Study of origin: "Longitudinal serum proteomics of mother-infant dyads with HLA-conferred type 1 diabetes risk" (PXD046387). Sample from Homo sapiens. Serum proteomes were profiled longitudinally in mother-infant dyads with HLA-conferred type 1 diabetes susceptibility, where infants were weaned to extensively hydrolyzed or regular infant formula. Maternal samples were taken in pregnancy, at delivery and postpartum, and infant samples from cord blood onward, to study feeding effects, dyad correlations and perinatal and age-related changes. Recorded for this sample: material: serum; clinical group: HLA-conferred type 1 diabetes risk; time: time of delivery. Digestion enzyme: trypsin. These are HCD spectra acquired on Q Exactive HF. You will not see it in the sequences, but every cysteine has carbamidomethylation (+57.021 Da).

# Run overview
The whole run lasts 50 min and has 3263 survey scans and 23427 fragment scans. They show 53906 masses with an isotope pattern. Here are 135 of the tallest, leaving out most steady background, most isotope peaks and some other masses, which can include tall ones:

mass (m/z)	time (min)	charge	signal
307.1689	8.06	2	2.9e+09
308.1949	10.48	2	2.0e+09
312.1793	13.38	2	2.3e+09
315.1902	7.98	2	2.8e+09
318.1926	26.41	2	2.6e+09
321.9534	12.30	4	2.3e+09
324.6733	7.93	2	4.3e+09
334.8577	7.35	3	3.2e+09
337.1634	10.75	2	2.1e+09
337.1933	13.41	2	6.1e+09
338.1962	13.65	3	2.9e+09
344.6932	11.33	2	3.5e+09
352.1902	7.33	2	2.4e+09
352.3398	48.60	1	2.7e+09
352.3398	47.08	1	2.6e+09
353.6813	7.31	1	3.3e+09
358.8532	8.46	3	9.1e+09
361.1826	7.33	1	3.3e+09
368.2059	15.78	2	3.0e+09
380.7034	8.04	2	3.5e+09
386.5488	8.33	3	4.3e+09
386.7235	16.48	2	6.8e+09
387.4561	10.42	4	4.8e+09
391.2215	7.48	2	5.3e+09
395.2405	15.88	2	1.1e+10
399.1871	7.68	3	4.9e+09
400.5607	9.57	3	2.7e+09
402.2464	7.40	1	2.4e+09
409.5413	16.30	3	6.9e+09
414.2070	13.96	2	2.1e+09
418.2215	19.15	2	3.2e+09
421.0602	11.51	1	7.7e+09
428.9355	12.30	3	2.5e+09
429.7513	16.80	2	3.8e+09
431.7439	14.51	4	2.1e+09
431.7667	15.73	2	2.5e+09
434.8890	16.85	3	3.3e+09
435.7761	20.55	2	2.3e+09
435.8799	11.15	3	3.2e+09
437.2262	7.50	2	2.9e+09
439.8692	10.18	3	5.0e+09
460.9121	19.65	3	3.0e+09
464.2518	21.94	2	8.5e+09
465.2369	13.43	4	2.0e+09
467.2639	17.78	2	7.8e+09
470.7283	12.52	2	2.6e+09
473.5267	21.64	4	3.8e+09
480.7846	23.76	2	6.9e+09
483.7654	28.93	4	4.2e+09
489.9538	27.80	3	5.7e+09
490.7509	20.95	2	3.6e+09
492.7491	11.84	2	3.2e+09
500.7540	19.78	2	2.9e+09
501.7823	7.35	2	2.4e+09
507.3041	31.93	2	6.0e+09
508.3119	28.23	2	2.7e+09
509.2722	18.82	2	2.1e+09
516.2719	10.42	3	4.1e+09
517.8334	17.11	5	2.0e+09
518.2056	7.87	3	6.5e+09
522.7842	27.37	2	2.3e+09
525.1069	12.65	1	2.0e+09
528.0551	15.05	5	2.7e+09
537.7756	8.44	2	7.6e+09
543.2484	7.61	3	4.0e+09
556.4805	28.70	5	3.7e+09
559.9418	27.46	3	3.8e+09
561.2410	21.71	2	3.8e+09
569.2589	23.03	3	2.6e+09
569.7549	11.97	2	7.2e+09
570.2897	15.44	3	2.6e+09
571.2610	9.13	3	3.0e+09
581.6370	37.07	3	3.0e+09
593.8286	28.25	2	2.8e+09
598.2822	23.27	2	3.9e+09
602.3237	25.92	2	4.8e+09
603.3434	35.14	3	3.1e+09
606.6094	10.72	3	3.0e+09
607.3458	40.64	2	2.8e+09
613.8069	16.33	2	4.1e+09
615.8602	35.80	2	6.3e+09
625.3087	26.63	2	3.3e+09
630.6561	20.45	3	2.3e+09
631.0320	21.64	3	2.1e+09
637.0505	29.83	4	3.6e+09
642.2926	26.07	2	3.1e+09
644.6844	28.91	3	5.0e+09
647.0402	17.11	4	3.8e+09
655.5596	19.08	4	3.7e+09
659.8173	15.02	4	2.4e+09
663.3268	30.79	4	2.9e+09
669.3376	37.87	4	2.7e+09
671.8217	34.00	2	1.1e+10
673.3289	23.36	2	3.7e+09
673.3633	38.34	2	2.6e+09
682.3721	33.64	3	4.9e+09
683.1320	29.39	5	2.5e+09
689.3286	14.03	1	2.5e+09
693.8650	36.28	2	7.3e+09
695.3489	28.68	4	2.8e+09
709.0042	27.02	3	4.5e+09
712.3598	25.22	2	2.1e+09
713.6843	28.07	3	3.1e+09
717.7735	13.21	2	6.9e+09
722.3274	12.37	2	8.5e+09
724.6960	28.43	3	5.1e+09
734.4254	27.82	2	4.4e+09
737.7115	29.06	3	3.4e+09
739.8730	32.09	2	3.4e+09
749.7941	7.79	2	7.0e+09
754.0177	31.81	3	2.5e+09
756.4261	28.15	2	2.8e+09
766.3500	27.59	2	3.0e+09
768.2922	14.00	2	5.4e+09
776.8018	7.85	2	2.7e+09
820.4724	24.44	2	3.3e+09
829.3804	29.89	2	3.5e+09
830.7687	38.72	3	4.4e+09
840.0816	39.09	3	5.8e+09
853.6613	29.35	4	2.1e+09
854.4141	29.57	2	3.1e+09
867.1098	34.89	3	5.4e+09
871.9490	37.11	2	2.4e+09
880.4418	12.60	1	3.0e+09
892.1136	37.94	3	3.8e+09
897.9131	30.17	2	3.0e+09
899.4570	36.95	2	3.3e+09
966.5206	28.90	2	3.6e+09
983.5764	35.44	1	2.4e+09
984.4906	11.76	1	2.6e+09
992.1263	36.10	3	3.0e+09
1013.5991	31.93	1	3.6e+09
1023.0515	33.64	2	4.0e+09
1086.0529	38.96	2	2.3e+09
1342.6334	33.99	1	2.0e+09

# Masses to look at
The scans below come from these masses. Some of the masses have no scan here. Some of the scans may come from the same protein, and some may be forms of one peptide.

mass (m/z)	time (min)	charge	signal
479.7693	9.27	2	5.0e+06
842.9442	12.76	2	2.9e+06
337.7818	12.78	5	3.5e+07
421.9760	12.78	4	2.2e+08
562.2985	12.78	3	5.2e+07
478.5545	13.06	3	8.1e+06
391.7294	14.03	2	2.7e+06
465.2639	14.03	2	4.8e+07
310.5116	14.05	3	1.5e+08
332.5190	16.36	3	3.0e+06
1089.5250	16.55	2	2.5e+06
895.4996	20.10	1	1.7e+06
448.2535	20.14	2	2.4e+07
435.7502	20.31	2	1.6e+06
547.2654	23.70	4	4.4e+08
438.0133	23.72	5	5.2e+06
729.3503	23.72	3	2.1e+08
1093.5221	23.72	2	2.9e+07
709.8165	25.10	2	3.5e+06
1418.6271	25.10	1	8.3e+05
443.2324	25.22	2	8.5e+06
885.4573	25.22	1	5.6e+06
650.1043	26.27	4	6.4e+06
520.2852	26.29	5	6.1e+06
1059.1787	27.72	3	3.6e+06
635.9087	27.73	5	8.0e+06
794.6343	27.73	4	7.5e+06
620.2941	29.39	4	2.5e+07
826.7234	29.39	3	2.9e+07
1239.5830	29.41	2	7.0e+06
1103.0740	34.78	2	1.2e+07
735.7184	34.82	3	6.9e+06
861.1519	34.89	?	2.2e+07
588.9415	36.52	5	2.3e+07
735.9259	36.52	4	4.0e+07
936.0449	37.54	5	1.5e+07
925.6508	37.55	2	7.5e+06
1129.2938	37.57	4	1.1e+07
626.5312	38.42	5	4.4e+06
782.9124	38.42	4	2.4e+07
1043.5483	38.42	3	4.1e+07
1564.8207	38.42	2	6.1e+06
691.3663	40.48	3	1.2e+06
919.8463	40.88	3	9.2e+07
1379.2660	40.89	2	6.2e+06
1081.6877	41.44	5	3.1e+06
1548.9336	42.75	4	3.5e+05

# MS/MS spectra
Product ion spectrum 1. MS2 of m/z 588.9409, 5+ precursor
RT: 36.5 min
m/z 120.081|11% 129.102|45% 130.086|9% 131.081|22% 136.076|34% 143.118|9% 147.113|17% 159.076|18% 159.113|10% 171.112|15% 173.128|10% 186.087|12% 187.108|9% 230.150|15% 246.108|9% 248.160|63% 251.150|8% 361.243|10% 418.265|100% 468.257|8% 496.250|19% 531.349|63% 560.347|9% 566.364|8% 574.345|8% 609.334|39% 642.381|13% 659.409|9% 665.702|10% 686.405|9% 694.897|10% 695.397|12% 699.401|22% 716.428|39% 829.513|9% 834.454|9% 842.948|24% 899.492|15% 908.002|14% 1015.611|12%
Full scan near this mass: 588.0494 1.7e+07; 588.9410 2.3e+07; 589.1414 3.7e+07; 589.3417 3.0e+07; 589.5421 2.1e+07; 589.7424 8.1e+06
Peak labels: 147.113 -> y1; 248.160 -> y2; 361.243 -> y3; 418.265 -> y4; 531.349 -> y5; 659.409 -> y6; 716.428 -> y7; 829.513 -> y8; 1015.611 -> y10; 159.076 -> b2; 246.108 -> b3; 496.250 -> b5; 609.334 -> b6; 574.345 -> b11^2; 842.948 -> b16^2; 899.492 -> b17^2; 129.102 -> y1-18; 130.086 -> y1-17; 230.150 -> y2-18; 642.381 -> y6-17; 699.401 -> y7-17; 694.897 -> b14-18^2; 131.081 -> a2; 468.257 -> a5; 143.118 -> internal LG-28; 159.113 -> internal SV-28; 171.112 -> internal LG; 186.087 -> internal GQ; 187.108 -> internal SV; 251.150 -> internal LH; 136.076 -> imm. Y; 695.397 -> b14-18^2+i
Candidate: SASLHLPKLSITGTYDLKSVLGQLGITK (prob. 99%)

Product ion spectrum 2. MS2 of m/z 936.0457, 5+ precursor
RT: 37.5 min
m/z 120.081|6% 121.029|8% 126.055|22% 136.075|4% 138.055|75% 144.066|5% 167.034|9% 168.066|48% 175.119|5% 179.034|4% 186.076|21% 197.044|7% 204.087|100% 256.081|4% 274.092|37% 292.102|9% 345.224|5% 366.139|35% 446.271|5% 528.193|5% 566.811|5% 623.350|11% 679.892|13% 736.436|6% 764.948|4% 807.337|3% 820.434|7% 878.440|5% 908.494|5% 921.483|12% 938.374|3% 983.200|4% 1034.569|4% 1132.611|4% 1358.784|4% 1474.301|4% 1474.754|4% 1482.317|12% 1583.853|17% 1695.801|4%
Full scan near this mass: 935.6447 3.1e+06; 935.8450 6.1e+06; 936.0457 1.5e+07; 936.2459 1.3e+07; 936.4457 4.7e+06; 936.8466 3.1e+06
Peak labels: 175.119 -> y1; 345.224 -> y3; 446.271 -> y4; 820.434 -> y7; 921.483 -> y8; 1034.569 -> y9; 1132.611 -> b10; 566.811 -> b10^2; 623.350 -> b11^2; 1358.784 -> b12; 679.892 -> b12^2; 736.436 -> b13^2; 764.948 -> b14^2; 908.494 -> b17^2; 138.055 -> HexNAc fragment oxonium; 144.066 -> HexNAc fragment oxonium; 168.066 -> HexNAc-2H2O oxonium; 186.076 -> HexNAc-H2O oxonium; 204.087 -> HexNAc oxonium; 274.092 -> NeuAc-H2O oxonium; 292.102 -> NeuAc oxonium; 366.139 -> HexHexNAc oxonium; 528.193 -> Hex2HexNAc oxonium; 1482.317 -> Y0^2; 1583.853 -> Y1^2
Candidate: LSLHRPALEDLLLGSEAN[Glycan:HexNAc3Hex5NeuAc1]LTCTLTGLR picked at isotope +2 (prob. 90%)

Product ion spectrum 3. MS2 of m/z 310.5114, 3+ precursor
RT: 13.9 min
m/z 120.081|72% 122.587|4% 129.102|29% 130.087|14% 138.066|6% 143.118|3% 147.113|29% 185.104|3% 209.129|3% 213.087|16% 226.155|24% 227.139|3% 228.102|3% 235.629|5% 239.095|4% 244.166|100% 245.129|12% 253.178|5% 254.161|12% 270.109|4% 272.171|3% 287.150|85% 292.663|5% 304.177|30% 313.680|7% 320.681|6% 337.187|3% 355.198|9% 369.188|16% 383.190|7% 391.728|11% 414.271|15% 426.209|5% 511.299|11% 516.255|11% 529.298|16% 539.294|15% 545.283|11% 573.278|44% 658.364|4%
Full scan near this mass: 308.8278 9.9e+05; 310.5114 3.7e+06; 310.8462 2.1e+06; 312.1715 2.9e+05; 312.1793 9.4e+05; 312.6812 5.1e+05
Peak labels: 147.113 -> y1; 244.166 -> y2; 122.587 -> y2^2; 414.271 -> y4; 529.298 -> y5; 313.680 -> y6^2; 391.728 -> y7^2; 304.177 -> b2; 516.255 -> b4; 573.278 -> b5; 129.102 -> y1-18; 130.087 -> y1-17; 226.155 -> y2-18; 227.139 -> y2-17; 287.150 -> b2-17; 545.283 -> a5; 213.087 -> internal PD; 254.161 -> internal RP; 270.109 -> internal PDG; 369.188 -> internal RPD; 383.190 -> internal PDGL; 426.209 -> internal RPDG; 120.081 -> imm. F
Candidate: FRPDGLPK (prob. 99%)

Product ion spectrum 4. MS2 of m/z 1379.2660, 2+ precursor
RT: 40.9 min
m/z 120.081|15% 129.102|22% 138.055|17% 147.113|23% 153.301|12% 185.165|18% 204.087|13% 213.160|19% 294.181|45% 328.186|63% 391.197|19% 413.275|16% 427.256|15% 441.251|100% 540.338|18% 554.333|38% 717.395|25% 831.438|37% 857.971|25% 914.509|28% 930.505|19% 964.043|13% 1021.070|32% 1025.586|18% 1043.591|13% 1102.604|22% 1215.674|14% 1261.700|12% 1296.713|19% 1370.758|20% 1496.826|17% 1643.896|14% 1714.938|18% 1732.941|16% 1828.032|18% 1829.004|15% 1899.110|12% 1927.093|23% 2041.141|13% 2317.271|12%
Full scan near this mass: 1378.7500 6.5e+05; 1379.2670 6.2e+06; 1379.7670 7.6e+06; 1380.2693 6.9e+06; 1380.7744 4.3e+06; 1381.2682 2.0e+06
Peak labels: 147.113 -> y1; 294.181 -> y2; 441.251 -> y3; 554.333 -> y4; 717.395 -> y5; 831.438 -> y6; 930.505 -> y7; 1043.591 -> y8; 1261.700 -> y10; 1732.941 -> y14; 1215.674 -> y20^2; 213.160 -> b2; 328.186 -> b3; 540.338 -> b5; 1025.586 -> b9; 1296.713 -> b11; 1496.826 -> b13; 1643.896 -> b14; 1714.938 -> b15; 857.971 -> b15^2; 1828.032 -> b16; 914.509 -> b16^2; 1927.093 -> b17; 964.043 -> b17^2; 2041.141 -> b18; 1021.070 -> b18^2; 1102.604 -> b19^2; 2317.271 -> b20; 129.102 -> y1-18; 185.165 -> a2; 1370.758 -> p-17^2; 391.197 -> internal NYI; 427.256 -> internal VDLV; 120.081 -> imm. F
Candidate: IVDLVKELDRDTVFALVNYIFFK (prob. 98%)

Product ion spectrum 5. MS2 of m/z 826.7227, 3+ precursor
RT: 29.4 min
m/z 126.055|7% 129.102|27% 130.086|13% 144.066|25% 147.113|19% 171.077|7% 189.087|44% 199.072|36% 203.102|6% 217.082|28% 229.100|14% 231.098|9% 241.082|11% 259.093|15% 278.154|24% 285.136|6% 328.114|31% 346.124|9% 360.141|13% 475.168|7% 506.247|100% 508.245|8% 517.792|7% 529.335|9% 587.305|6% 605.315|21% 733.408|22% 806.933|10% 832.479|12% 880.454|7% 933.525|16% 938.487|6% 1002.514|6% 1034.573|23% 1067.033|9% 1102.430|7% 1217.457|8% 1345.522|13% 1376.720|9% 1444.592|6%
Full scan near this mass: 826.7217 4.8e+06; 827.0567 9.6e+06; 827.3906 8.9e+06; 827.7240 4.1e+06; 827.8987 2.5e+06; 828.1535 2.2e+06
Peak labels: 147.113 -> y1; 278.154 -> y2; 506.247 -> y4; 605.315 -> y5; 733.408 -> y6; 832.479 -> y7; 933.525 -> y8; 1034.573 -> y9; 517.792 -> y9^2; 1376.720 -> y12; 806.933 -> y14^2; 880.454 -> y15^2; 1002.514 -> y17^2; 1067.033 -> y18^2; 217.082 -> b2; 346.124 -> b3; 475.168 -> b4; 1102.430 -> b9; 1217.457 -> b10; 1345.522 -> b11; 1444.592 -> b12; 129.102 -> y1-18; 130.086 -> y1-17; 199.072 -> b2-18; 328.114 -> b3-18; 189.087 -> a2; 203.102 -> internal TT; 229.100 -> internal PM; 231.098 -> internal TE; 241.082 -> internal EE-18; 259.093 -> internal EE; 285.136 -> internal FH; 360.141 -> internal TEE
Candidate: DTEEEDFHVDQVTTVKVPMMK (prob. 99%)

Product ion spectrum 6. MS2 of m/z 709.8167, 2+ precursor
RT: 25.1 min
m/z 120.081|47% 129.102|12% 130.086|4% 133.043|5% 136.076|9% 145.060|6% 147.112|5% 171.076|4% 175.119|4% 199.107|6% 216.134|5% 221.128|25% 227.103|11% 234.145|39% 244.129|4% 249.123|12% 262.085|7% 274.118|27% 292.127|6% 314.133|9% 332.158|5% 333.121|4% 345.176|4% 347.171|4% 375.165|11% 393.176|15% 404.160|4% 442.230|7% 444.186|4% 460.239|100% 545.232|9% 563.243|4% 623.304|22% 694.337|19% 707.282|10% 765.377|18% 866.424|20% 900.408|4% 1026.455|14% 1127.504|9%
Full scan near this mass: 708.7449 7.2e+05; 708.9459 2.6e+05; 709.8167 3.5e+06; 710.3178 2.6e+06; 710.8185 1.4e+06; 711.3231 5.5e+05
Peak labels: 147.112 -> y1; 234.145 -> y2; 460.239 -> y4; 623.304 -> y5; 694.337 -> y6; 765.377 -> y7; 866.424 -> y8; 1026.455 -> y9; 1127.504 -> y10; 145.060 -> b1; 292.127 -> b2; 393.176 -> b3; 129.102 -> y1-18; 130.086 -> y1-17; 216.134 -> y2-18; 345.176 -> y3-18; 442.230 -> y4-18; 274.118 -> b2-18; 375.165 -> b3-18; 707.282 -> b6-18; 199.107 -> internal PE-28; 221.128 -> internal FT-28; 227.103 -> internal PE; 244.129 -> internal TAA; 249.123 -> internal FT; 262.085 -> internal TC; 314.133 -> internal PES; 332.158 -> internal AYP; 333.121 -> internal CTA; 404.160 -> internal CTAA; 120.081 -> imm. F; 133.043 -> imm. C(cam); 136.076 -> imm. Y
Candidate: [Carbamyl]-TFTCTAAYPESK (prob. 90%)

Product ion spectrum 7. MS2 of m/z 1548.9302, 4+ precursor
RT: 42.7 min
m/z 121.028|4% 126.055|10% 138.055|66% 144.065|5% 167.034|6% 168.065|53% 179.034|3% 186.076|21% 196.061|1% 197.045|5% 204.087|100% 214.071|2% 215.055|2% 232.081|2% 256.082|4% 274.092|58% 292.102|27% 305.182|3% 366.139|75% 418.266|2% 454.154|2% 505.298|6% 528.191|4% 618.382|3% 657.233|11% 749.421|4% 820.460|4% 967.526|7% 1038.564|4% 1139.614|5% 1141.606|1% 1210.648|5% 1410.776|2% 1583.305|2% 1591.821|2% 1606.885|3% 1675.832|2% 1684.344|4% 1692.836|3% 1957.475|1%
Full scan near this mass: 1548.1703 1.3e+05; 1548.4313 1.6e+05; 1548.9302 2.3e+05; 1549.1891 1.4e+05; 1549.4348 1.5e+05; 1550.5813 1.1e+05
Peak labels: none
Candidate: unidentified

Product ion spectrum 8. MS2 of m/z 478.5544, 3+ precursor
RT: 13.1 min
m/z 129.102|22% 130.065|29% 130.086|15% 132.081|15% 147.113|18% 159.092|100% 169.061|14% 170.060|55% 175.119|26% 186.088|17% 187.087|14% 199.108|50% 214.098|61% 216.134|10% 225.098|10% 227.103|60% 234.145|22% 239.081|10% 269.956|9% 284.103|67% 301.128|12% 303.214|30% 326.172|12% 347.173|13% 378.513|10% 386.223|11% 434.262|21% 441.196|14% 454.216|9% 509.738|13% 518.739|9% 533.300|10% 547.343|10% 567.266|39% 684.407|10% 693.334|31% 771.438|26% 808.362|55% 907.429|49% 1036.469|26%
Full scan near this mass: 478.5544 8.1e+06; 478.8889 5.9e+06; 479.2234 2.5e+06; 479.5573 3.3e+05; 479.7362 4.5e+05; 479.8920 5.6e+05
Peak labels: 175.119 -> y1; 303.214 -> y2; 533.300 -> y4; 693.334 -> y5; 347.173 -> y5^2; 808.362 -> y6; 907.429 -> y7; 454.216 -> y7^2; 1036.469 -> y8; 518.739 -> y8^2; 567.266 -> y9^2; 378.513 -> y9^3; 301.128 -> b2; 509.738 -> y8-18^2; 284.103 -> b2-17; 199.108 -> internal PE-28; 227.103 -> internal PE; 326.172 -> internal PEV; 441.196 -> internal PEVD; 159.092 -> imm. W
Candidate: WNPEVDCTEKR (prob. 99%)

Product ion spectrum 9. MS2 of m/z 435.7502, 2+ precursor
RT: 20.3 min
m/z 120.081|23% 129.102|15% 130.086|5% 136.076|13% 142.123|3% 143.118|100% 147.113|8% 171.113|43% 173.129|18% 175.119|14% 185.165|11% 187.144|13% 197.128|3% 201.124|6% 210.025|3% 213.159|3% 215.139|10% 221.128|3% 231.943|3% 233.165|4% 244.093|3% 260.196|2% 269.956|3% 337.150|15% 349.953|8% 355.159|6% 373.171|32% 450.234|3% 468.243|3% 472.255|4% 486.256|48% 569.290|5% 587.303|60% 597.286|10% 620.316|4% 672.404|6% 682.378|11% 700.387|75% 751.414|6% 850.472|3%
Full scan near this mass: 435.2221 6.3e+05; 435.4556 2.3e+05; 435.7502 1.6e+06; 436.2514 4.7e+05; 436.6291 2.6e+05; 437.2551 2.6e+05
Peak labels: 147.113 -> y1; 373.171 -> y3; 486.256 -> y4; 587.303 -> y5; 700.387 -> y6; 171.113 -> b2; 129.102 -> y1-18; 130.086 -> y1-17; 355.159 -> y3-18; 468.243 -> y4-18; 569.290 -> y5-18; 682.378 -> y6-18; 143.118 -> a2; 185.165 -> internal VL-28; 187.144 -> internal LT-28; 197.128 -> internal LT-18; 213.159 -> internal VL; 215.139 -> internal LT
Candidate: AVLTID[Dehydrated]EK (prob. 65%); or AVLTIDE[Dehydrated]K (prob. 25%)
The fragments leave the site open.

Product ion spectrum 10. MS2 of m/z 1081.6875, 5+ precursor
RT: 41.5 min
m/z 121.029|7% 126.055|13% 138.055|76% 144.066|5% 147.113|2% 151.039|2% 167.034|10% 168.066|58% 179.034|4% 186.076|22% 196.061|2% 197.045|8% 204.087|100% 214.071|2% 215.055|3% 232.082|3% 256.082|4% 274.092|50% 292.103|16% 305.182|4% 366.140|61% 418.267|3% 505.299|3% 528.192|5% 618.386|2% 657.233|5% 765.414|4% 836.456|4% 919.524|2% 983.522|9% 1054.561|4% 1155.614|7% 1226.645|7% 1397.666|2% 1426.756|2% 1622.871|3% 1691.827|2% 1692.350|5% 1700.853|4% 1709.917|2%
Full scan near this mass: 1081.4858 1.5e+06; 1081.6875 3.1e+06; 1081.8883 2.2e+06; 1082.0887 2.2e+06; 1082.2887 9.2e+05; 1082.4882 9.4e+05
Peak labels: none
Candidate: not identified

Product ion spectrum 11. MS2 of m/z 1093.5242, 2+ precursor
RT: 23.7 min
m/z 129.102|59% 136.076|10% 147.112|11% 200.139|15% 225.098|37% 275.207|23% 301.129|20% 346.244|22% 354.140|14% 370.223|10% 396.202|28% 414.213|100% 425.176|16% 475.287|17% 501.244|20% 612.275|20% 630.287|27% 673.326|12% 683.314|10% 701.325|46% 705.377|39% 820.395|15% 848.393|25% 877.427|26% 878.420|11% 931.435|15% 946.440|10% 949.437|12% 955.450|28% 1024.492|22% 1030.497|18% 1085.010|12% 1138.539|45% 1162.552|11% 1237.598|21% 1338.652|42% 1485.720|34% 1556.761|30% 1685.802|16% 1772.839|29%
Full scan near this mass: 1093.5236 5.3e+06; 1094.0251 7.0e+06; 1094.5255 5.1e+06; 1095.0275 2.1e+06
Peak labels: 147.112 -> y1; 275.207 -> y2; 346.244 -> y3; 475.287 -> y4; 705.377 -> y6; 877.427 -> y8; 1024.492 -> y9; 1138.539 -> y10; 1237.598 -> y11; 1338.652 -> y12; 1485.720 -> y13; 1556.761 -> y14; 1685.802 -> y15; 1772.839 -> y16; 955.450 -> y17^2; 414.213 -> b3; 501.244 -> b4; 630.287 -> b5; 701.325 -> b6; 848.393 -> b7; 949.437 -> b8; 1162.552 -> b10; 129.102 -> y1-18; 946.440 -> y17-18^2; 396.202 -> b3-18; 612.275 -> b5-18; 683.314 -> b6-18; 931.435 -> b8-18; 1030.497 -> b9-18; 673.326 -> a6; 820.395 -> a7; 1085.010 -> p-17^2; 200.139 -> internal AK; 225.098 -> internal HS; 301.129 -> internal YH; 354.140 -> internal HSE; 425.176 -> internal HSEA; 136.076 -> imm. Y
Candidate: LYHSEAFTVNFGDTEEAKK (prob. 99%)

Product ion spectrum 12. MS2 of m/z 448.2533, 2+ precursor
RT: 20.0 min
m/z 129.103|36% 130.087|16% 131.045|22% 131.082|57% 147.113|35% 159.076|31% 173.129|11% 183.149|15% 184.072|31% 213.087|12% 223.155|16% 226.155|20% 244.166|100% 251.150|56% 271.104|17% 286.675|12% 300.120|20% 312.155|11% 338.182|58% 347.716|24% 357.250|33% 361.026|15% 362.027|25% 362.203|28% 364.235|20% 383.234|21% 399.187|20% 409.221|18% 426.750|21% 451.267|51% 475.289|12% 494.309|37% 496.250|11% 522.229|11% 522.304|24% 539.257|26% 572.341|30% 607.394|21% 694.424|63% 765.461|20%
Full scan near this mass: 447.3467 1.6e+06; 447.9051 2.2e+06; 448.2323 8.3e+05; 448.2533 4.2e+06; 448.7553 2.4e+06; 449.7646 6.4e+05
Peak labels: 147.113 -> y1; 244.166 -> y2; 357.250 -> y3; 494.309 -> y4; 607.394 -> y5; 694.424 -> y6; 347.716 -> y6^2; 765.461 -> y7; 383.234 -> y7^2; 131.045 -> b1; 539.257 -> b5; 129.103 -> y1-18; 130.087 -> y1-17; 226.155 -> y2-18; 184.072 -> b2-18; 271.104 -> b3-18; 131.082 -> internal AS-28; 159.076 -> internal AS; 223.155 -> internal LH-28; 251.150 -> internal LH; 338.182 -> internal SLH; 364.235 -> internal LHL; 409.221 -> internal ASLH; 451.267 -> internal SLHL
Candidate: [Carbamyl]-SASLHLPK (prob. 90%)

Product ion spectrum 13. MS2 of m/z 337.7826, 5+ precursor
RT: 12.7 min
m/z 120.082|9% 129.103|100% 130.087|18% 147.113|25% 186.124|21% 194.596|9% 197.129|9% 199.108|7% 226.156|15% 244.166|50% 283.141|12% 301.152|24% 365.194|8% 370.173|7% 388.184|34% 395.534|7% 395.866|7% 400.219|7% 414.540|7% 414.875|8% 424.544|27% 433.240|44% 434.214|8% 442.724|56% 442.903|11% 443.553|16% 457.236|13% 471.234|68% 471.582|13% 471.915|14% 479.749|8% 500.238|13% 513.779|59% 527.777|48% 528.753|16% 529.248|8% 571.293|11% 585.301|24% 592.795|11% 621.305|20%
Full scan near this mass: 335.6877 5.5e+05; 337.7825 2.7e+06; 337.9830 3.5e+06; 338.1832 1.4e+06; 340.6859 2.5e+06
Peak labels: 147.113 -> y1; 244.166 -> y2; 433.240 -> y11^3; 471.582 -> y12^3; 388.184 -> b4; 194.596 -> b4^2; 424.544 -> b11^3; 443.553 -> b12^3; 129.103 -> y1-18; 130.087 -> y1-17; 226.156 -> y2-18; 370.173 -> b4-18; 301.152 -> internal GKD; 120.082 -> imm. F; 471.915 -> y12^3+i
Candidate: SGKDPDRFRPDGLPK (prob. 90%)

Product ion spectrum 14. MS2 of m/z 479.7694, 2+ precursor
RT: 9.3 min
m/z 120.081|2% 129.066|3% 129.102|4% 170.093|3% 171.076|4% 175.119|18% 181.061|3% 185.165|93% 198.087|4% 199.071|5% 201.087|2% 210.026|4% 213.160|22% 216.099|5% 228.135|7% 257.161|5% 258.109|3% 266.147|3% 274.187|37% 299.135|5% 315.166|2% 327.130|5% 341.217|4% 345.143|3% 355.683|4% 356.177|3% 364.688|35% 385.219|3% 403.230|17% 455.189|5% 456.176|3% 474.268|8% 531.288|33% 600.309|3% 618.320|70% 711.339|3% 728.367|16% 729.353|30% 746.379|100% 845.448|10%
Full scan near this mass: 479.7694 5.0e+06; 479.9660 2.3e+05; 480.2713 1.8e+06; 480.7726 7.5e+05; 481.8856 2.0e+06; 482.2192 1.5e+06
Peak labels: 175.119 -> y1; 274.187 -> y2; 403.230 -> y3; 474.268 -> y4; 531.288 -> y5; 266.147 -> y5^2; 618.320 -> y6; 746.379 -> y7; 845.448 -> y8; 213.160 -> b2; 341.217 -> b3; 257.161 -> y2-17; 385.219 -> y3-18; 600.309 -> y6-18; 728.367 -> y7-18; 729.353 -> y7-17; 364.688 -> y7-18^2; 185.165 -> a2; 129.066 -> internal GA; 198.087 -> internal QS-18; 201.087 -> internal AE; 216.099 -> internal QS; 228.135 -> internal VQ; 258.109 -> internal GAE; 315.166 -> internal VQS; 345.143 -> internal SGAE
Candidate: LVQSGAEVR (prob. 99%)

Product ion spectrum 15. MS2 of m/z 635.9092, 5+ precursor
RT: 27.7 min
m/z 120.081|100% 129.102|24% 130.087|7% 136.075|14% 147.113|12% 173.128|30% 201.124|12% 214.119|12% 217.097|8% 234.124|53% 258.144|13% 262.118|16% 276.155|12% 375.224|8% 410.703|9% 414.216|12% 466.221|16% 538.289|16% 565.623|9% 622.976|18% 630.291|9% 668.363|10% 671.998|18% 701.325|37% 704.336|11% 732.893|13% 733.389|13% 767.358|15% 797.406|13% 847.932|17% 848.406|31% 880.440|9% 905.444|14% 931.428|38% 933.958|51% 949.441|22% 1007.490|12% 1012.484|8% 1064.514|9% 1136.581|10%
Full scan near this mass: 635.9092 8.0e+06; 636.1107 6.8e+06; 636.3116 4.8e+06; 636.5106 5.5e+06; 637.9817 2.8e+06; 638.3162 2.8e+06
Compared with scan 11, the neutral mass is about 989.48 Da heavier. Shared peaks include that scan's b3, b5, b6, b8 and y1.
Peak labels: 147.113 -> y1; 276.155 -> y2; 375.224 -> y3; 538.289 -> y4; 767.358 -> y6; 880.440 -> y7; 1136.581 -> y9; 668.363 -> y11^2; 732.893 -> y12^2; 797.406 -> y13^2; 847.932 -> y14^2; 565.623 -> y14^3; 905.444 -> y15^2; 933.958 -> y16^2; 622.976 -> y16^3; 1007.490 -> y17^2; 671.998 -> y17^3; 1064.514 -> y18^2; 414.216 -> b3; 630.291 -> b5; 701.325 -> b6; 949.441 -> b8; 129.102 -> y1-18; 130.087 -> y1-17; 258.144 -> y2-18; 931.428 -> b8-18; 466.221 -> b8-18^2; 173.128 -> internal TV-28; 201.124 -> internal TV; 214.119 -> internal VN; 234.124 -> internal NF-28; 262.118 -> internal NF; 120.081 -> imm. F; 136.075 -> imm. Y; 733.389 -> y12^2+i
Candidate: LYHSEAFTVNFGDTEEAKKQINDYVEK (prob. 99%)

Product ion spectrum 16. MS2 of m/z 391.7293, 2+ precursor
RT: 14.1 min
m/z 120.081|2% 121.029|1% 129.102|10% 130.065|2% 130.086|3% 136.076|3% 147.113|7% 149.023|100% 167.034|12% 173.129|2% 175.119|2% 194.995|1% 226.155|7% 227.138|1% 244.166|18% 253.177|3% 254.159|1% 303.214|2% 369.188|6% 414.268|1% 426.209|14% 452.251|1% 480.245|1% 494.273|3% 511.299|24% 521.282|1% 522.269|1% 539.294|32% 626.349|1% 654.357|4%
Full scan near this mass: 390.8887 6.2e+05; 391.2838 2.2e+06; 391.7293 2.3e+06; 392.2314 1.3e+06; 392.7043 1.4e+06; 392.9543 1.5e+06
Against scan 3, the neutral mass is about 147.07 Da lighter. The two peak together, so the shorter may have broken off the longer in the ion source. Recurring here: that scan's y1, y2 and y4. Moved by the same mass: scan 3's b4 to 369.188 (b3 here), b5 to 426.209 (b4 here).
Peak labels: 147.113 -> y1; 244.166 -> y2; 414.268 -> y4; 626.349 -> y6; 254.159 -> b2; 369.188 -> b3; 426.209 -> b4; 539.294 -> b5; 129.102 -> y1-18; 130.086 -> y1-17; 226.155 -> y2-18; 227.138 -> y2-17; 521.282 -> b5-18; 522.269 -> b5-17; 511.299 -> a5; 480.245 -> internal PDGLP
Candidate: RPDGLPK (prob. 99%)

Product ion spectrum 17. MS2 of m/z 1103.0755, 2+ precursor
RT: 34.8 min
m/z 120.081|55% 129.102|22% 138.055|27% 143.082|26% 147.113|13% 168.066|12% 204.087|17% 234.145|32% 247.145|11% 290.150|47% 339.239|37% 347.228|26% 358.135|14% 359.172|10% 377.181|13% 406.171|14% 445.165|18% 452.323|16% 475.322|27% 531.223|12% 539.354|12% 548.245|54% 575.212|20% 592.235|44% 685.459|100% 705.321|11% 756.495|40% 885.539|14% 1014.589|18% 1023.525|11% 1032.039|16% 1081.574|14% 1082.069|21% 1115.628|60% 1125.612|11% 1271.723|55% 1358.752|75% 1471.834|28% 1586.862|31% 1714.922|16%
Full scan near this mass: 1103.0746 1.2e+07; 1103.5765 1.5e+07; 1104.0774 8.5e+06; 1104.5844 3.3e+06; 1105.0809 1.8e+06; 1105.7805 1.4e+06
Peak labels: 147.113 -> y1; 234.145 -> y2; 347.228 -> y3; 475.322 -> y4; 685.459 -> y6; 756.495 -> y7; 885.539 -> y8; 1014.589 -> y9; 1115.628 -> y10; 1271.723 -> y12; 1358.752 -> y13; 1471.834 -> y14; 1586.862 -> y15; 1714.922 -> y17; 1032.039 -> y20^2; 143.082 -> b1; 290.150 -> b2; 377.181 -> b3; 548.245 -> b5; 129.102 -> y1-18; 1023.525 -> y20-17^2; 359.172 -> b3-18; 531.223 -> b5-17; 339.239 -> internal PLK; 358.135 -> internal NGAD; 406.171 -> internal FSNG; 452.323 -> internal PLKL; 539.354 -> internal PLKLS; 120.081 -> imm. F
Candidate: [Carbamyl]-VFSNGADLSGVTEEAPLKLSK (prob. 85%)

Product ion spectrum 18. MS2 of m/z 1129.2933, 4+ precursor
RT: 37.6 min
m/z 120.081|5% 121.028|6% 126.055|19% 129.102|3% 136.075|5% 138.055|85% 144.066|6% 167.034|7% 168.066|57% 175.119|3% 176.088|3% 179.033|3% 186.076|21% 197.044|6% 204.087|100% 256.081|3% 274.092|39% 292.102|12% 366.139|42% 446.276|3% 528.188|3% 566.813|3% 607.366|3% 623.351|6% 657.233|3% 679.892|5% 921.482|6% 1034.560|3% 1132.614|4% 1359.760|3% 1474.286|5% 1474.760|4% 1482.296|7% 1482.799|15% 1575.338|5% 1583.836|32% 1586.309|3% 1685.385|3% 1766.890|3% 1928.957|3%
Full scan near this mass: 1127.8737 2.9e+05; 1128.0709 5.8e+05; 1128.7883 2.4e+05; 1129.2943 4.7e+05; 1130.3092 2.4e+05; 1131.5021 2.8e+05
Peak labels: 175.119 -> y1; 446.276 -> y4; 921.482 -> y8; 1034.560 -> y9; 607.366 -> b5; 1132.614 -> b10; 566.813 -> b10^2; 623.351 -> b11^2; 679.892 -> b12^2; 138.055 -> HexNAc fragment oxonium; 144.066 -> HexNAc fragment oxonium; 168.066 -> HexNAc-2H2O oxonium; 186.076 -> HexNAc-H2O oxonium; 204.087 -> HexNAc oxonium; 274.092 -> NeuAc-H2O oxonium; 292.102 -> NeuAc oxonium; 366.139 -> HexHexNAc oxonium; 528.188 -> Hex2HexNAc oxonium; 657.233 -> HexHexNAcNeuAc oxonium; 1482.296 -> Y0^2; 1583.836 -> Y1^2; 1685.385 -> Y2^2; 1482.799 -> Y0^2+i
Candidate: LSLHRPALEDLLLGSEAN[Glycan:HexNAc3Hex4NeuAc1]LTCTLTGLR picked at isotope +2 (prob. 90%)

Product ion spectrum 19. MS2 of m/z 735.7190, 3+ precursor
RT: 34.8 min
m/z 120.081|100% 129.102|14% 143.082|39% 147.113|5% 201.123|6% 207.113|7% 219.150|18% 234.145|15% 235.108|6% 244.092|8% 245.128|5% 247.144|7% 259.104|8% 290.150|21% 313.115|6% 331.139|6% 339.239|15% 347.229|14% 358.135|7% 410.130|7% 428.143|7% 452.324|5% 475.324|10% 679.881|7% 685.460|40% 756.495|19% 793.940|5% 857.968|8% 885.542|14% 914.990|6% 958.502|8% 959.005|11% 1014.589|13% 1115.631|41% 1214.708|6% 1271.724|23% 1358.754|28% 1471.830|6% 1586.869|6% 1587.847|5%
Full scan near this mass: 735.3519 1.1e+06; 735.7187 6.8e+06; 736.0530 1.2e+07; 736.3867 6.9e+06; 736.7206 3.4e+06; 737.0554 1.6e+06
The same neutral mass as scan 17, in a different charge state and at about the same time. Shared peaks include scan 17's y7, y8, y9, y10, y12, y13, y14 and y15.
Peak labels: 147.113 -> y1; 234.145 -> y2; 347.229 -> y3; 475.324 -> y4; 685.460 -> y6; 756.495 -> y7; 885.542 -> y8; 1014.589 -> y9; 1115.631 -> y10; 1214.708 -> y11; 1271.724 -> y12; 1358.754 -> y13; 679.881 -> y13^2; 1471.830 -> y14; 1586.869 -> y15; 793.940 -> y15^2; 857.968 -> y17^2; 914.990 -> y18^2; 958.502 -> y19^2; 143.082 -> b1; 290.150 -> b2; 129.102 -> y1-18; 201.123 -> internal LS; 207.113 -> internal FS-28; 235.108 -> internal FS; 244.092 -> internal GAD; 259.104 -> internal SNG; 339.239 -> internal PLK; 358.135 -> internal NGAD; 452.324 -> internal PLKL; 120.081 -> imm. F; 959.005 -> y19^2+i
Candidate: [Carbamyl]-VFSNGADLSGVTEEAPLKLSK (prob. 80%)

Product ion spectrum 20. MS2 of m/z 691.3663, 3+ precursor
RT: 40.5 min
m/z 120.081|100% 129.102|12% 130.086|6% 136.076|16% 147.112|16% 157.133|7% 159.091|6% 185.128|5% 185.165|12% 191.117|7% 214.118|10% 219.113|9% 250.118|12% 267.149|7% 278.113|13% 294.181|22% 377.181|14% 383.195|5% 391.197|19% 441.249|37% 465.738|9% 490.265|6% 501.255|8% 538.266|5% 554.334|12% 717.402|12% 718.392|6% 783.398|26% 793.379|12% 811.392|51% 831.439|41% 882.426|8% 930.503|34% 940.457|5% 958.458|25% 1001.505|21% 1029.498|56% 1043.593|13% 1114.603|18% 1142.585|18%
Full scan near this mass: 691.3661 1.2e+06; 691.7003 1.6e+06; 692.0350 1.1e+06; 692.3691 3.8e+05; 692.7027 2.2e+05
Peak labels: 147.112 -> y1; 294.181 -> y2; 441.249 -> y3; 554.334 -> y4; 717.402 -> y5; 831.439 -> y6; 930.503 -> y7; 1043.593 -> y8; 811.392 -> b7; 958.458 -> b8; 1029.498 -> b9; 1142.585 -> b10; 129.102 -> y1-18; 130.086 -> y1-17; 793.379 -> b7-18; 940.457 -> b8-18; 783.398 -> a7; 1001.505 -> a9; 157.133 -> internal AL-28; 185.128 -> internal AL; 191.117 -> internal FA-28; 214.118 -> internal VN; 219.113 -> internal FA; 250.118 -> internal NY-28; 278.113 -> internal NY; 377.181 -> internal VNY; 391.197 -> internal NYI; 490.265 -> internal LVNY; 538.266 -> internal NYIF; 120.081 -> imm. F; 136.076 -> imm. Y
Candidate: ELD[Dehydrated]RDTVFALVNYIFFK (prob. 30%); or ELDRD[Dehydrated]TVFALVNYIFFK (prob. 30%); or ELDRDT[Dehydrated]VFALVNYIFFK (prob. 15%); or E[Dehydrated]LDRDTVFALVNYIFFK (prob. 10%)
The fragments leave the site open.

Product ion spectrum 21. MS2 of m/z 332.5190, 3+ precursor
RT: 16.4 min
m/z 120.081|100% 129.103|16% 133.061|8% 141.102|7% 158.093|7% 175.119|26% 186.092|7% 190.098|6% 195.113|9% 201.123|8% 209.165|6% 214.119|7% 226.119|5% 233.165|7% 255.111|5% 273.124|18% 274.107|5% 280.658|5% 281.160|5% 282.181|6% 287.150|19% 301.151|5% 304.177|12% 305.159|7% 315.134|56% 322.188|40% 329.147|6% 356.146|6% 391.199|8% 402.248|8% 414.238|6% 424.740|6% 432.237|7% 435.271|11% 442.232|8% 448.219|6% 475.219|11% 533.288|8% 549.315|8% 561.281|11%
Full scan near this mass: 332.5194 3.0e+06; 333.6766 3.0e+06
Peak labels: 175.119 -> y1; 322.188 -> y2; 435.271 -> y3; 424.740 -> y6^2; 304.177 -> b2; 432.237 -> b3; 561.281 -> b4; 158.093 -> y1-17; 305.159 -> y2-17; 287.150 -> b2-17; 533.288 -> a4; 120.081 -> imm. F
Candidate: FRQELFR (prob. 99%)

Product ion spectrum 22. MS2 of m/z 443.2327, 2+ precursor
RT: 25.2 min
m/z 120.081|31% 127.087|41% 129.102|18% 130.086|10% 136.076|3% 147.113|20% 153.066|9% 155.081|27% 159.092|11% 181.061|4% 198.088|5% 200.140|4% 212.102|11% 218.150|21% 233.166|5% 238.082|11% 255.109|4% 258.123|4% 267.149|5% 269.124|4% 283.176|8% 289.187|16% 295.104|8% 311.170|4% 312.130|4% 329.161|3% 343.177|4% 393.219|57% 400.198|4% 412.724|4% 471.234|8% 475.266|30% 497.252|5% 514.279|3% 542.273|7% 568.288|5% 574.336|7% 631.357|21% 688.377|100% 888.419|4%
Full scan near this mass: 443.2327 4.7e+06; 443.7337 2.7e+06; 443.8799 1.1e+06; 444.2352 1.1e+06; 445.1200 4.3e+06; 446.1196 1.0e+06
Peak labels: 147.113 -> y1; 218.150 -> y2; 289.187 -> y3; 475.266 -> y4; 574.336 -> y5; 631.357 -> y6; 688.377 -> y7; 393.219 -> y8^2; 198.088 -> b2; 255.109 -> b3; 312.130 -> b4; 129.102 -> y1-18; 130.086 -> y1-17; 200.140 -> y2-18; 127.087 -> internal PG-28; 155.081 -> internal PG; 212.102 -> internal PGG; 258.123 -> internal WA; 311.170 -> internal PGGV; 329.161 -> internal WAA; 343.177 -> internal GVW; 400.198 -> internal GGVW; 497.252 -> internal PGGVW; 568.288 -> internal PGGVWA; 159.092 -> imm. W
Candidate: [Carbamyl]-GPGGVWAAK (prob. 85%)

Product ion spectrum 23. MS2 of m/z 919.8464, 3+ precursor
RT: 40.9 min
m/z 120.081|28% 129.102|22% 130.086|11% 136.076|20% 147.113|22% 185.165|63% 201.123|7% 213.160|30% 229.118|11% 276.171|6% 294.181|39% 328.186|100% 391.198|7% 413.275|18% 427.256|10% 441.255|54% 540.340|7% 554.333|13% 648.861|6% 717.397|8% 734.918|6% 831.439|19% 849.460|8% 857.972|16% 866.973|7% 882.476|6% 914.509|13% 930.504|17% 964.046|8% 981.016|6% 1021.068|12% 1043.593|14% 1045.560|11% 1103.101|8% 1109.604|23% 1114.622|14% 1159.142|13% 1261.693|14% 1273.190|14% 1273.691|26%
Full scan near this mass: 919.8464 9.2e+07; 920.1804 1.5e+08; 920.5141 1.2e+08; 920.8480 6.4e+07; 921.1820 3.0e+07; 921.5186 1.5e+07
The same neutral mass as scan 4, at another charge and at about the same time. Shared peaks include that scan's y1, y2, y4, y5, y6, y7, y8 and y10.
Peak labels: 147.113 -> y1; 294.181 -> y2; 554.333 -> y4; 717.397 -> y5; 831.439 -> y6; 930.504 -> y7; 1043.593 -> y8; 1114.622 -> y9; 1261.693 -> y10; 866.973 -> y14^2; 1045.560 -> y17^2; 1109.604 -> y18^2; 1273.190 -> y21^2; 213.160 -> b2; 328.186 -> b3; 540.340 -> b5; 648.861 -> b11^2; 857.972 -> b15^2; 914.509 -> b16^2; 964.046 -> b17^2; 1021.068 -> b18^2; 1159.142 -> b20^2; 129.102 -> y1-18; 130.086 -> y1-17; 276.171 -> y2-18; 849.460 -> b15-17^2; 185.165 -> a2; 201.123 -> internal TV; 229.118 -> internal DL; 391.198 -> internal NYI; 427.256 -> internal VDLV; 120.081 -> imm. F; 136.076 -> imm. Y; 1273.691 -> y21^2+i
Candidate: IVDLVKELDRDTVFALVNYIFFK (prob. 99%)

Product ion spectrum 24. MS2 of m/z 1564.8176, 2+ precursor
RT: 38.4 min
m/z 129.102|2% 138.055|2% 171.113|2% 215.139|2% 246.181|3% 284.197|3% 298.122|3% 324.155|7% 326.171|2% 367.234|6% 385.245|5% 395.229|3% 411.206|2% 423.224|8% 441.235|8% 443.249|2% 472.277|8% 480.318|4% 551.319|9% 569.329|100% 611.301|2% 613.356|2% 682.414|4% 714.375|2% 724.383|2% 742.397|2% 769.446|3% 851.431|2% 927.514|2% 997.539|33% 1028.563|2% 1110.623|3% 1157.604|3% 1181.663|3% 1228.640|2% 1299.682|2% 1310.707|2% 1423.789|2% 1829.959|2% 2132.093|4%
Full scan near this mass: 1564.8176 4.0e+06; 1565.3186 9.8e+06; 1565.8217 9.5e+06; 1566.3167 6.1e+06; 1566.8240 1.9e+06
Peak labels: 246.181 -> y2; 472.277 -> y4; 569.329 -> y5; 682.414 -> y6; 769.446 -> y7; 997.539 -> y9; 1110.623 -> y10; 1181.663 -> y11; 1310.707 -> y12; 1423.789 -> y13; 1829.959 -> y17; 171.113 -> b2; 284.197 -> b3; 385.245 -> b4; 613.356 -> b6; 742.397 -> b7; 927.514 -> b9; 1028.563 -> b10; 1157.604 -> b11; 1228.640 -> b12; 1299.682 -> b13; 714.375 -> b15^2; 2132.093 -> b21; 129.102 -> y1-18; 551.319 -> y5-18; 367.234 -> b4-18; 480.318 -> b5-18; 724.383 -> b7-18; 215.139 -> internal LT; 324.155 -> internal PPE; 326.171 -> internal PEV; 395.229 -> internal SIPP; 423.224 -> internal PPEV; 443.249 -> internal LTID
Candidate: AVLTIDEKGTEAAGAMFLEAIPMSIPPEVK (prob. 99%)

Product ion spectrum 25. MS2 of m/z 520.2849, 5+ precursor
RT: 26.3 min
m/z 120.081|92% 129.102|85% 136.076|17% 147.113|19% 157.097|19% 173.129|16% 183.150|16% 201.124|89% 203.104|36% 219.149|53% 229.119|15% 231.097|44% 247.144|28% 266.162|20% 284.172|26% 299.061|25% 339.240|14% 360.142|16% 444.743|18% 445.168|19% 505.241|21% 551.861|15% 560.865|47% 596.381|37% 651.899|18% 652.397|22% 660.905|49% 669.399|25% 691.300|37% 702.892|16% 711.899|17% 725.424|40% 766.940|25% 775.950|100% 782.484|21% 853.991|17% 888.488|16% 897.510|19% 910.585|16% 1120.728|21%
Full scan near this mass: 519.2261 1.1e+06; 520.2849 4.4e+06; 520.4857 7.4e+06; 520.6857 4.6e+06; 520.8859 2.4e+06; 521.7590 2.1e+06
Peak labels: 147.113 -> y1; 284.172 -> y2; 669.399 -> y6; 782.484 -> y7; 910.585 -> y8; 1120.728 -> y10; 560.865 -> y10^2; 596.381 -> y11^2; 660.905 -> y12^2; 725.424 -> y13^2; 775.950 -> y14^2; 853.991 -> y16^2; 897.510 -> y17^2; 247.144 -> b2; 505.241 -> b5; 691.300 -> b7; 129.102 -> y1-18; 266.162 -> y2-18; 551.861 -> y10-18^2; 651.899 -> y12-18^2; 652.397 -> y12-17^2; 766.940 -> y14-18^2; 219.149 -> a2; 157.097 -> internal GV; 173.129 -> internal LS-28; 201.124 -> internal LS; 203.104 -> internal TE-28; 229.119 -> internal DL; 231.097 -> internal TE; 339.240 -> internal PLK; 360.142 -> internal TEE; 120.081 -> imm. F
Candidate: VFSNGADLSGVTEEAPLKLSKAVHK (prob. 99%)

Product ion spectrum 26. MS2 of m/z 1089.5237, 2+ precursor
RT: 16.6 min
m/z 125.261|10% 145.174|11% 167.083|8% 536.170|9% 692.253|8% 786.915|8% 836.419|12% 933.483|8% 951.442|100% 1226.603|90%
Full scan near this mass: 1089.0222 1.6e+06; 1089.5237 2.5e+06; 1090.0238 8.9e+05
Peak labels: none
Candidate: no peptide assigned

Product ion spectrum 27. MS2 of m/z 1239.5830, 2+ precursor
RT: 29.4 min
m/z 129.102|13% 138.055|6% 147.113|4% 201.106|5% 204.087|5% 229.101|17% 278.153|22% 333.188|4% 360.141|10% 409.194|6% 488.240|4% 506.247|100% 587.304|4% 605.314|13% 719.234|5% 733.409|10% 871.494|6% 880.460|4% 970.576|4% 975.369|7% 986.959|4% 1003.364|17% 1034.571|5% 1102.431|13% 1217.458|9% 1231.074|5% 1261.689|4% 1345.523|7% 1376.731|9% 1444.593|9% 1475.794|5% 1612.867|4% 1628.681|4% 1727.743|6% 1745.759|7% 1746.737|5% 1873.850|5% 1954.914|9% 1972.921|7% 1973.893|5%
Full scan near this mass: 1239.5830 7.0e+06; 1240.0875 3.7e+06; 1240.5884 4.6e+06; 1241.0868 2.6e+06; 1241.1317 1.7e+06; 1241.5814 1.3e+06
The same neutral mass as scan 5, at another charge and at about the same time. Shared peaks include scan 5's y1, y2, y4, y5, y6, y9, y12 and y15^2.
Peak labels: 147.113 -> y1; 278.153 -> y2; 409.194 -> y3; 506.247 -> y4; 605.314 -> y5; 733.409 -> y6; 1034.571 -> y9; 1261.689 -> y11; 1376.731 -> y12; 1475.794 -> y13; 1612.867 -> y14; 880.460 -> y15^2; 719.234 -> b6; 1003.364 -> b8; 1102.431 -> b9; 1217.458 -> b10; 1345.523 -> b11; 1444.593 -> b12; 1745.759 -> b15; 1873.850 -> b16; 1972.921 -> b17; 986.959 -> b17^2; 129.102 -> y1-18; 488.240 -> y4-18; 1628.681 -> b14-18; 1727.743 -> b15-18; 1954.914 -> b17-18; 975.369 -> a8; 1231.074 -> p-17^2; 201.106 -> internal PM-28; 229.101 -> internal PM; 360.141 -> internal TEE
Candidate: DTEEEDFHVDQVTTVKVPMMK (prob. 99%)

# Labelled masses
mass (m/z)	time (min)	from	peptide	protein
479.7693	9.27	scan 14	LVQSGAEVR	Immunoglobulin epsilon heavy chain (P0DOX4)
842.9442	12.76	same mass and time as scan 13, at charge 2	SGKDPDRFRPDGLPK	SAA4
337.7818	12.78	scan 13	SGKDPDRFRPDGLPK	SAA4
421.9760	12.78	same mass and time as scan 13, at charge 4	SGKDPDRFRPDGLPK	SAA4
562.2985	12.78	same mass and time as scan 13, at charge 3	SGKDPDRFRPDGLPK	SAA4
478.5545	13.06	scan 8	WNPEVDCTEKR	CFHR5
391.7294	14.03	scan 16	RPDGLPK	SAA4
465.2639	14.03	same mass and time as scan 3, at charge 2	FRPDGLPK	SAA4
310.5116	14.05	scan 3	FRPDGLPK	SAA4
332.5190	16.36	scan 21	FRQELFR	CNDP1
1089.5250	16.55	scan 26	unlabelled	-
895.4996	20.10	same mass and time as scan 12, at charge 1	[Carbamyl]-SASLHLPK	SERPINA1
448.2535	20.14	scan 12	[Carbamyl]-SASLHLPK	SERPINA1
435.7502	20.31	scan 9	AVLTID[Dehydrated]EK (site uncertain)	SERPINA1 (or a close relative)
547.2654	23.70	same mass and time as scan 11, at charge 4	LYHSEAFTVNFGDTEEAKK	SERPINA1
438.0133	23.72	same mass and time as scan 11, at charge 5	LYHSEAFTVNFGDTEEAKK	SERPINA1
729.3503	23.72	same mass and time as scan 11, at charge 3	LYHSEAFTVNFGDTEEAKK	SERPINA1
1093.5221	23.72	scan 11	LYHSEAFTVNFGDTEEAKK	SERPINA1
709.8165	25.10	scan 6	[Carbamyl]-TFTCTAAYPESK	IGHA1
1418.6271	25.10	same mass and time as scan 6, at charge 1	[Carbamyl]-TFTCTAAYPESK	IGHA1
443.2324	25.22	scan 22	[Carbamyl]-GPGGVWAAK	SAA4
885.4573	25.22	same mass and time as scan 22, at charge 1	[Carbamyl]-GPGGVWAAK	SAA4
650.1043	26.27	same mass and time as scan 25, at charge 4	VFSNGADLSGVTEEAPLKLSKAVHK	SERPINA1
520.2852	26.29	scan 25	VFSNGADLSGVTEEAPLKLSKAVHK	SERPINA1
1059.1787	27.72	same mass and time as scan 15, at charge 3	LYHSEAFTVNFGDTEEAKKQINDYVEK	SERPINA1
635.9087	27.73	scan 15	LYHSEAFTVNFGDTEEAKKQINDYVEK	SERPINA1
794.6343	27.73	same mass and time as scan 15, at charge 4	LYHSEAFTVNFGDTEEAKKQINDYVEK	SERPINA1
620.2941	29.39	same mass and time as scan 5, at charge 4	DTEEEDFHVDQVTTVKVPMMK	SERPINA1
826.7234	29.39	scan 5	DTEEEDFHVDQVTTVKVPMMK	SERPINA1
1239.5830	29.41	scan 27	DTEEEDFHVDQVTTVKVPMMK	SERPINA1
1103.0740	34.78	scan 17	[Carbamyl]-VFSNGADLSGVTEEAPLKLSK	SERPINA1
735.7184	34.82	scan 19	[Carbamyl]-VFSNGADLSGVTEEAPLKLSK (uncertain)	SERPINA1, if the peptide is right
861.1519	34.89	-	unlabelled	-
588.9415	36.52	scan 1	SASLHLPKLSITGTYDLKSVLGQLGITK	SERPINA1
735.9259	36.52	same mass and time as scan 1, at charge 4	SASLHLPKLSITGTYDLKSVLGQLGITK	SERPINA1
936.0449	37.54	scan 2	LSLHRPALEDLLLGSEAN[Glycan:HexNAc3Hex5NeuAc1]LTCTLTGLR picked at isotope +2	IGHA1 (or a close relative)
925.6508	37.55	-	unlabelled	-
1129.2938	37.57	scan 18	LSLHRPALEDLLLGSEAN[Glycan:HexNAc3Hex4NeuAc1]LTCTLTGLR picked at isotope +2	IGHA1 (or a close relative)
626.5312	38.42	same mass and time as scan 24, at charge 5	AVLTIDEKGTEAAGAMFLEAIPMSIPPEVK	SERPINA1
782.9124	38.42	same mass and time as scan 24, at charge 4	AVLTIDEKGTEAAGAMFLEAIPMSIPPEVK	SERPINA1
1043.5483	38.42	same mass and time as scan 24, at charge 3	AVLTIDEKGTEAAGAMFLEAIPMSIPPEVK	SERPINA1
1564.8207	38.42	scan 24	AVLTIDEKGTEAAGAMFLEAIPMSIPPEVK	SERPINA1
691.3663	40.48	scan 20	ELD[Dehydrated]RDTVFALVNYIFFK (site uncertain)	SERPINA1
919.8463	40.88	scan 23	IVDLVKELDRDTVFALVNYIFFK	SERPINA1
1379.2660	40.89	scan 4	IVDLVKELDRDTVFALVNYIFFK	SERPINA1
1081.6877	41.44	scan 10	unlabelled	-
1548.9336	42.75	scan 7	unlabelled	-

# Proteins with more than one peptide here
- Scans 1, 4, 5, 9, 11, 12, 15, 17, 20, 23, 24, 25 and 27: 11 peptides of Alpha-1-antitrypsin (SERPINA1, P01009). These scans cover residues 161-187, 193-215, 226-246 and 307-389 of its 418 residues. 1 of the peptides could also come from a close relative. Scan 19 may belong here too.
- Scans 2, 6 and 18: 2 peptides of Immunoglobulin heavy constant alpha 1 (IGHA1, P01876). These scans cover residues 127-153 and 201-212 of its 398 residues. 1 of the peptides could also come from a close relative.
- Scans 3, 13, 16 and 22: 4 peptides of Serum amyloid A-4 protein (SAA4, P35542). These scans cover residues 66-74 and 114-128 of its 130 residues.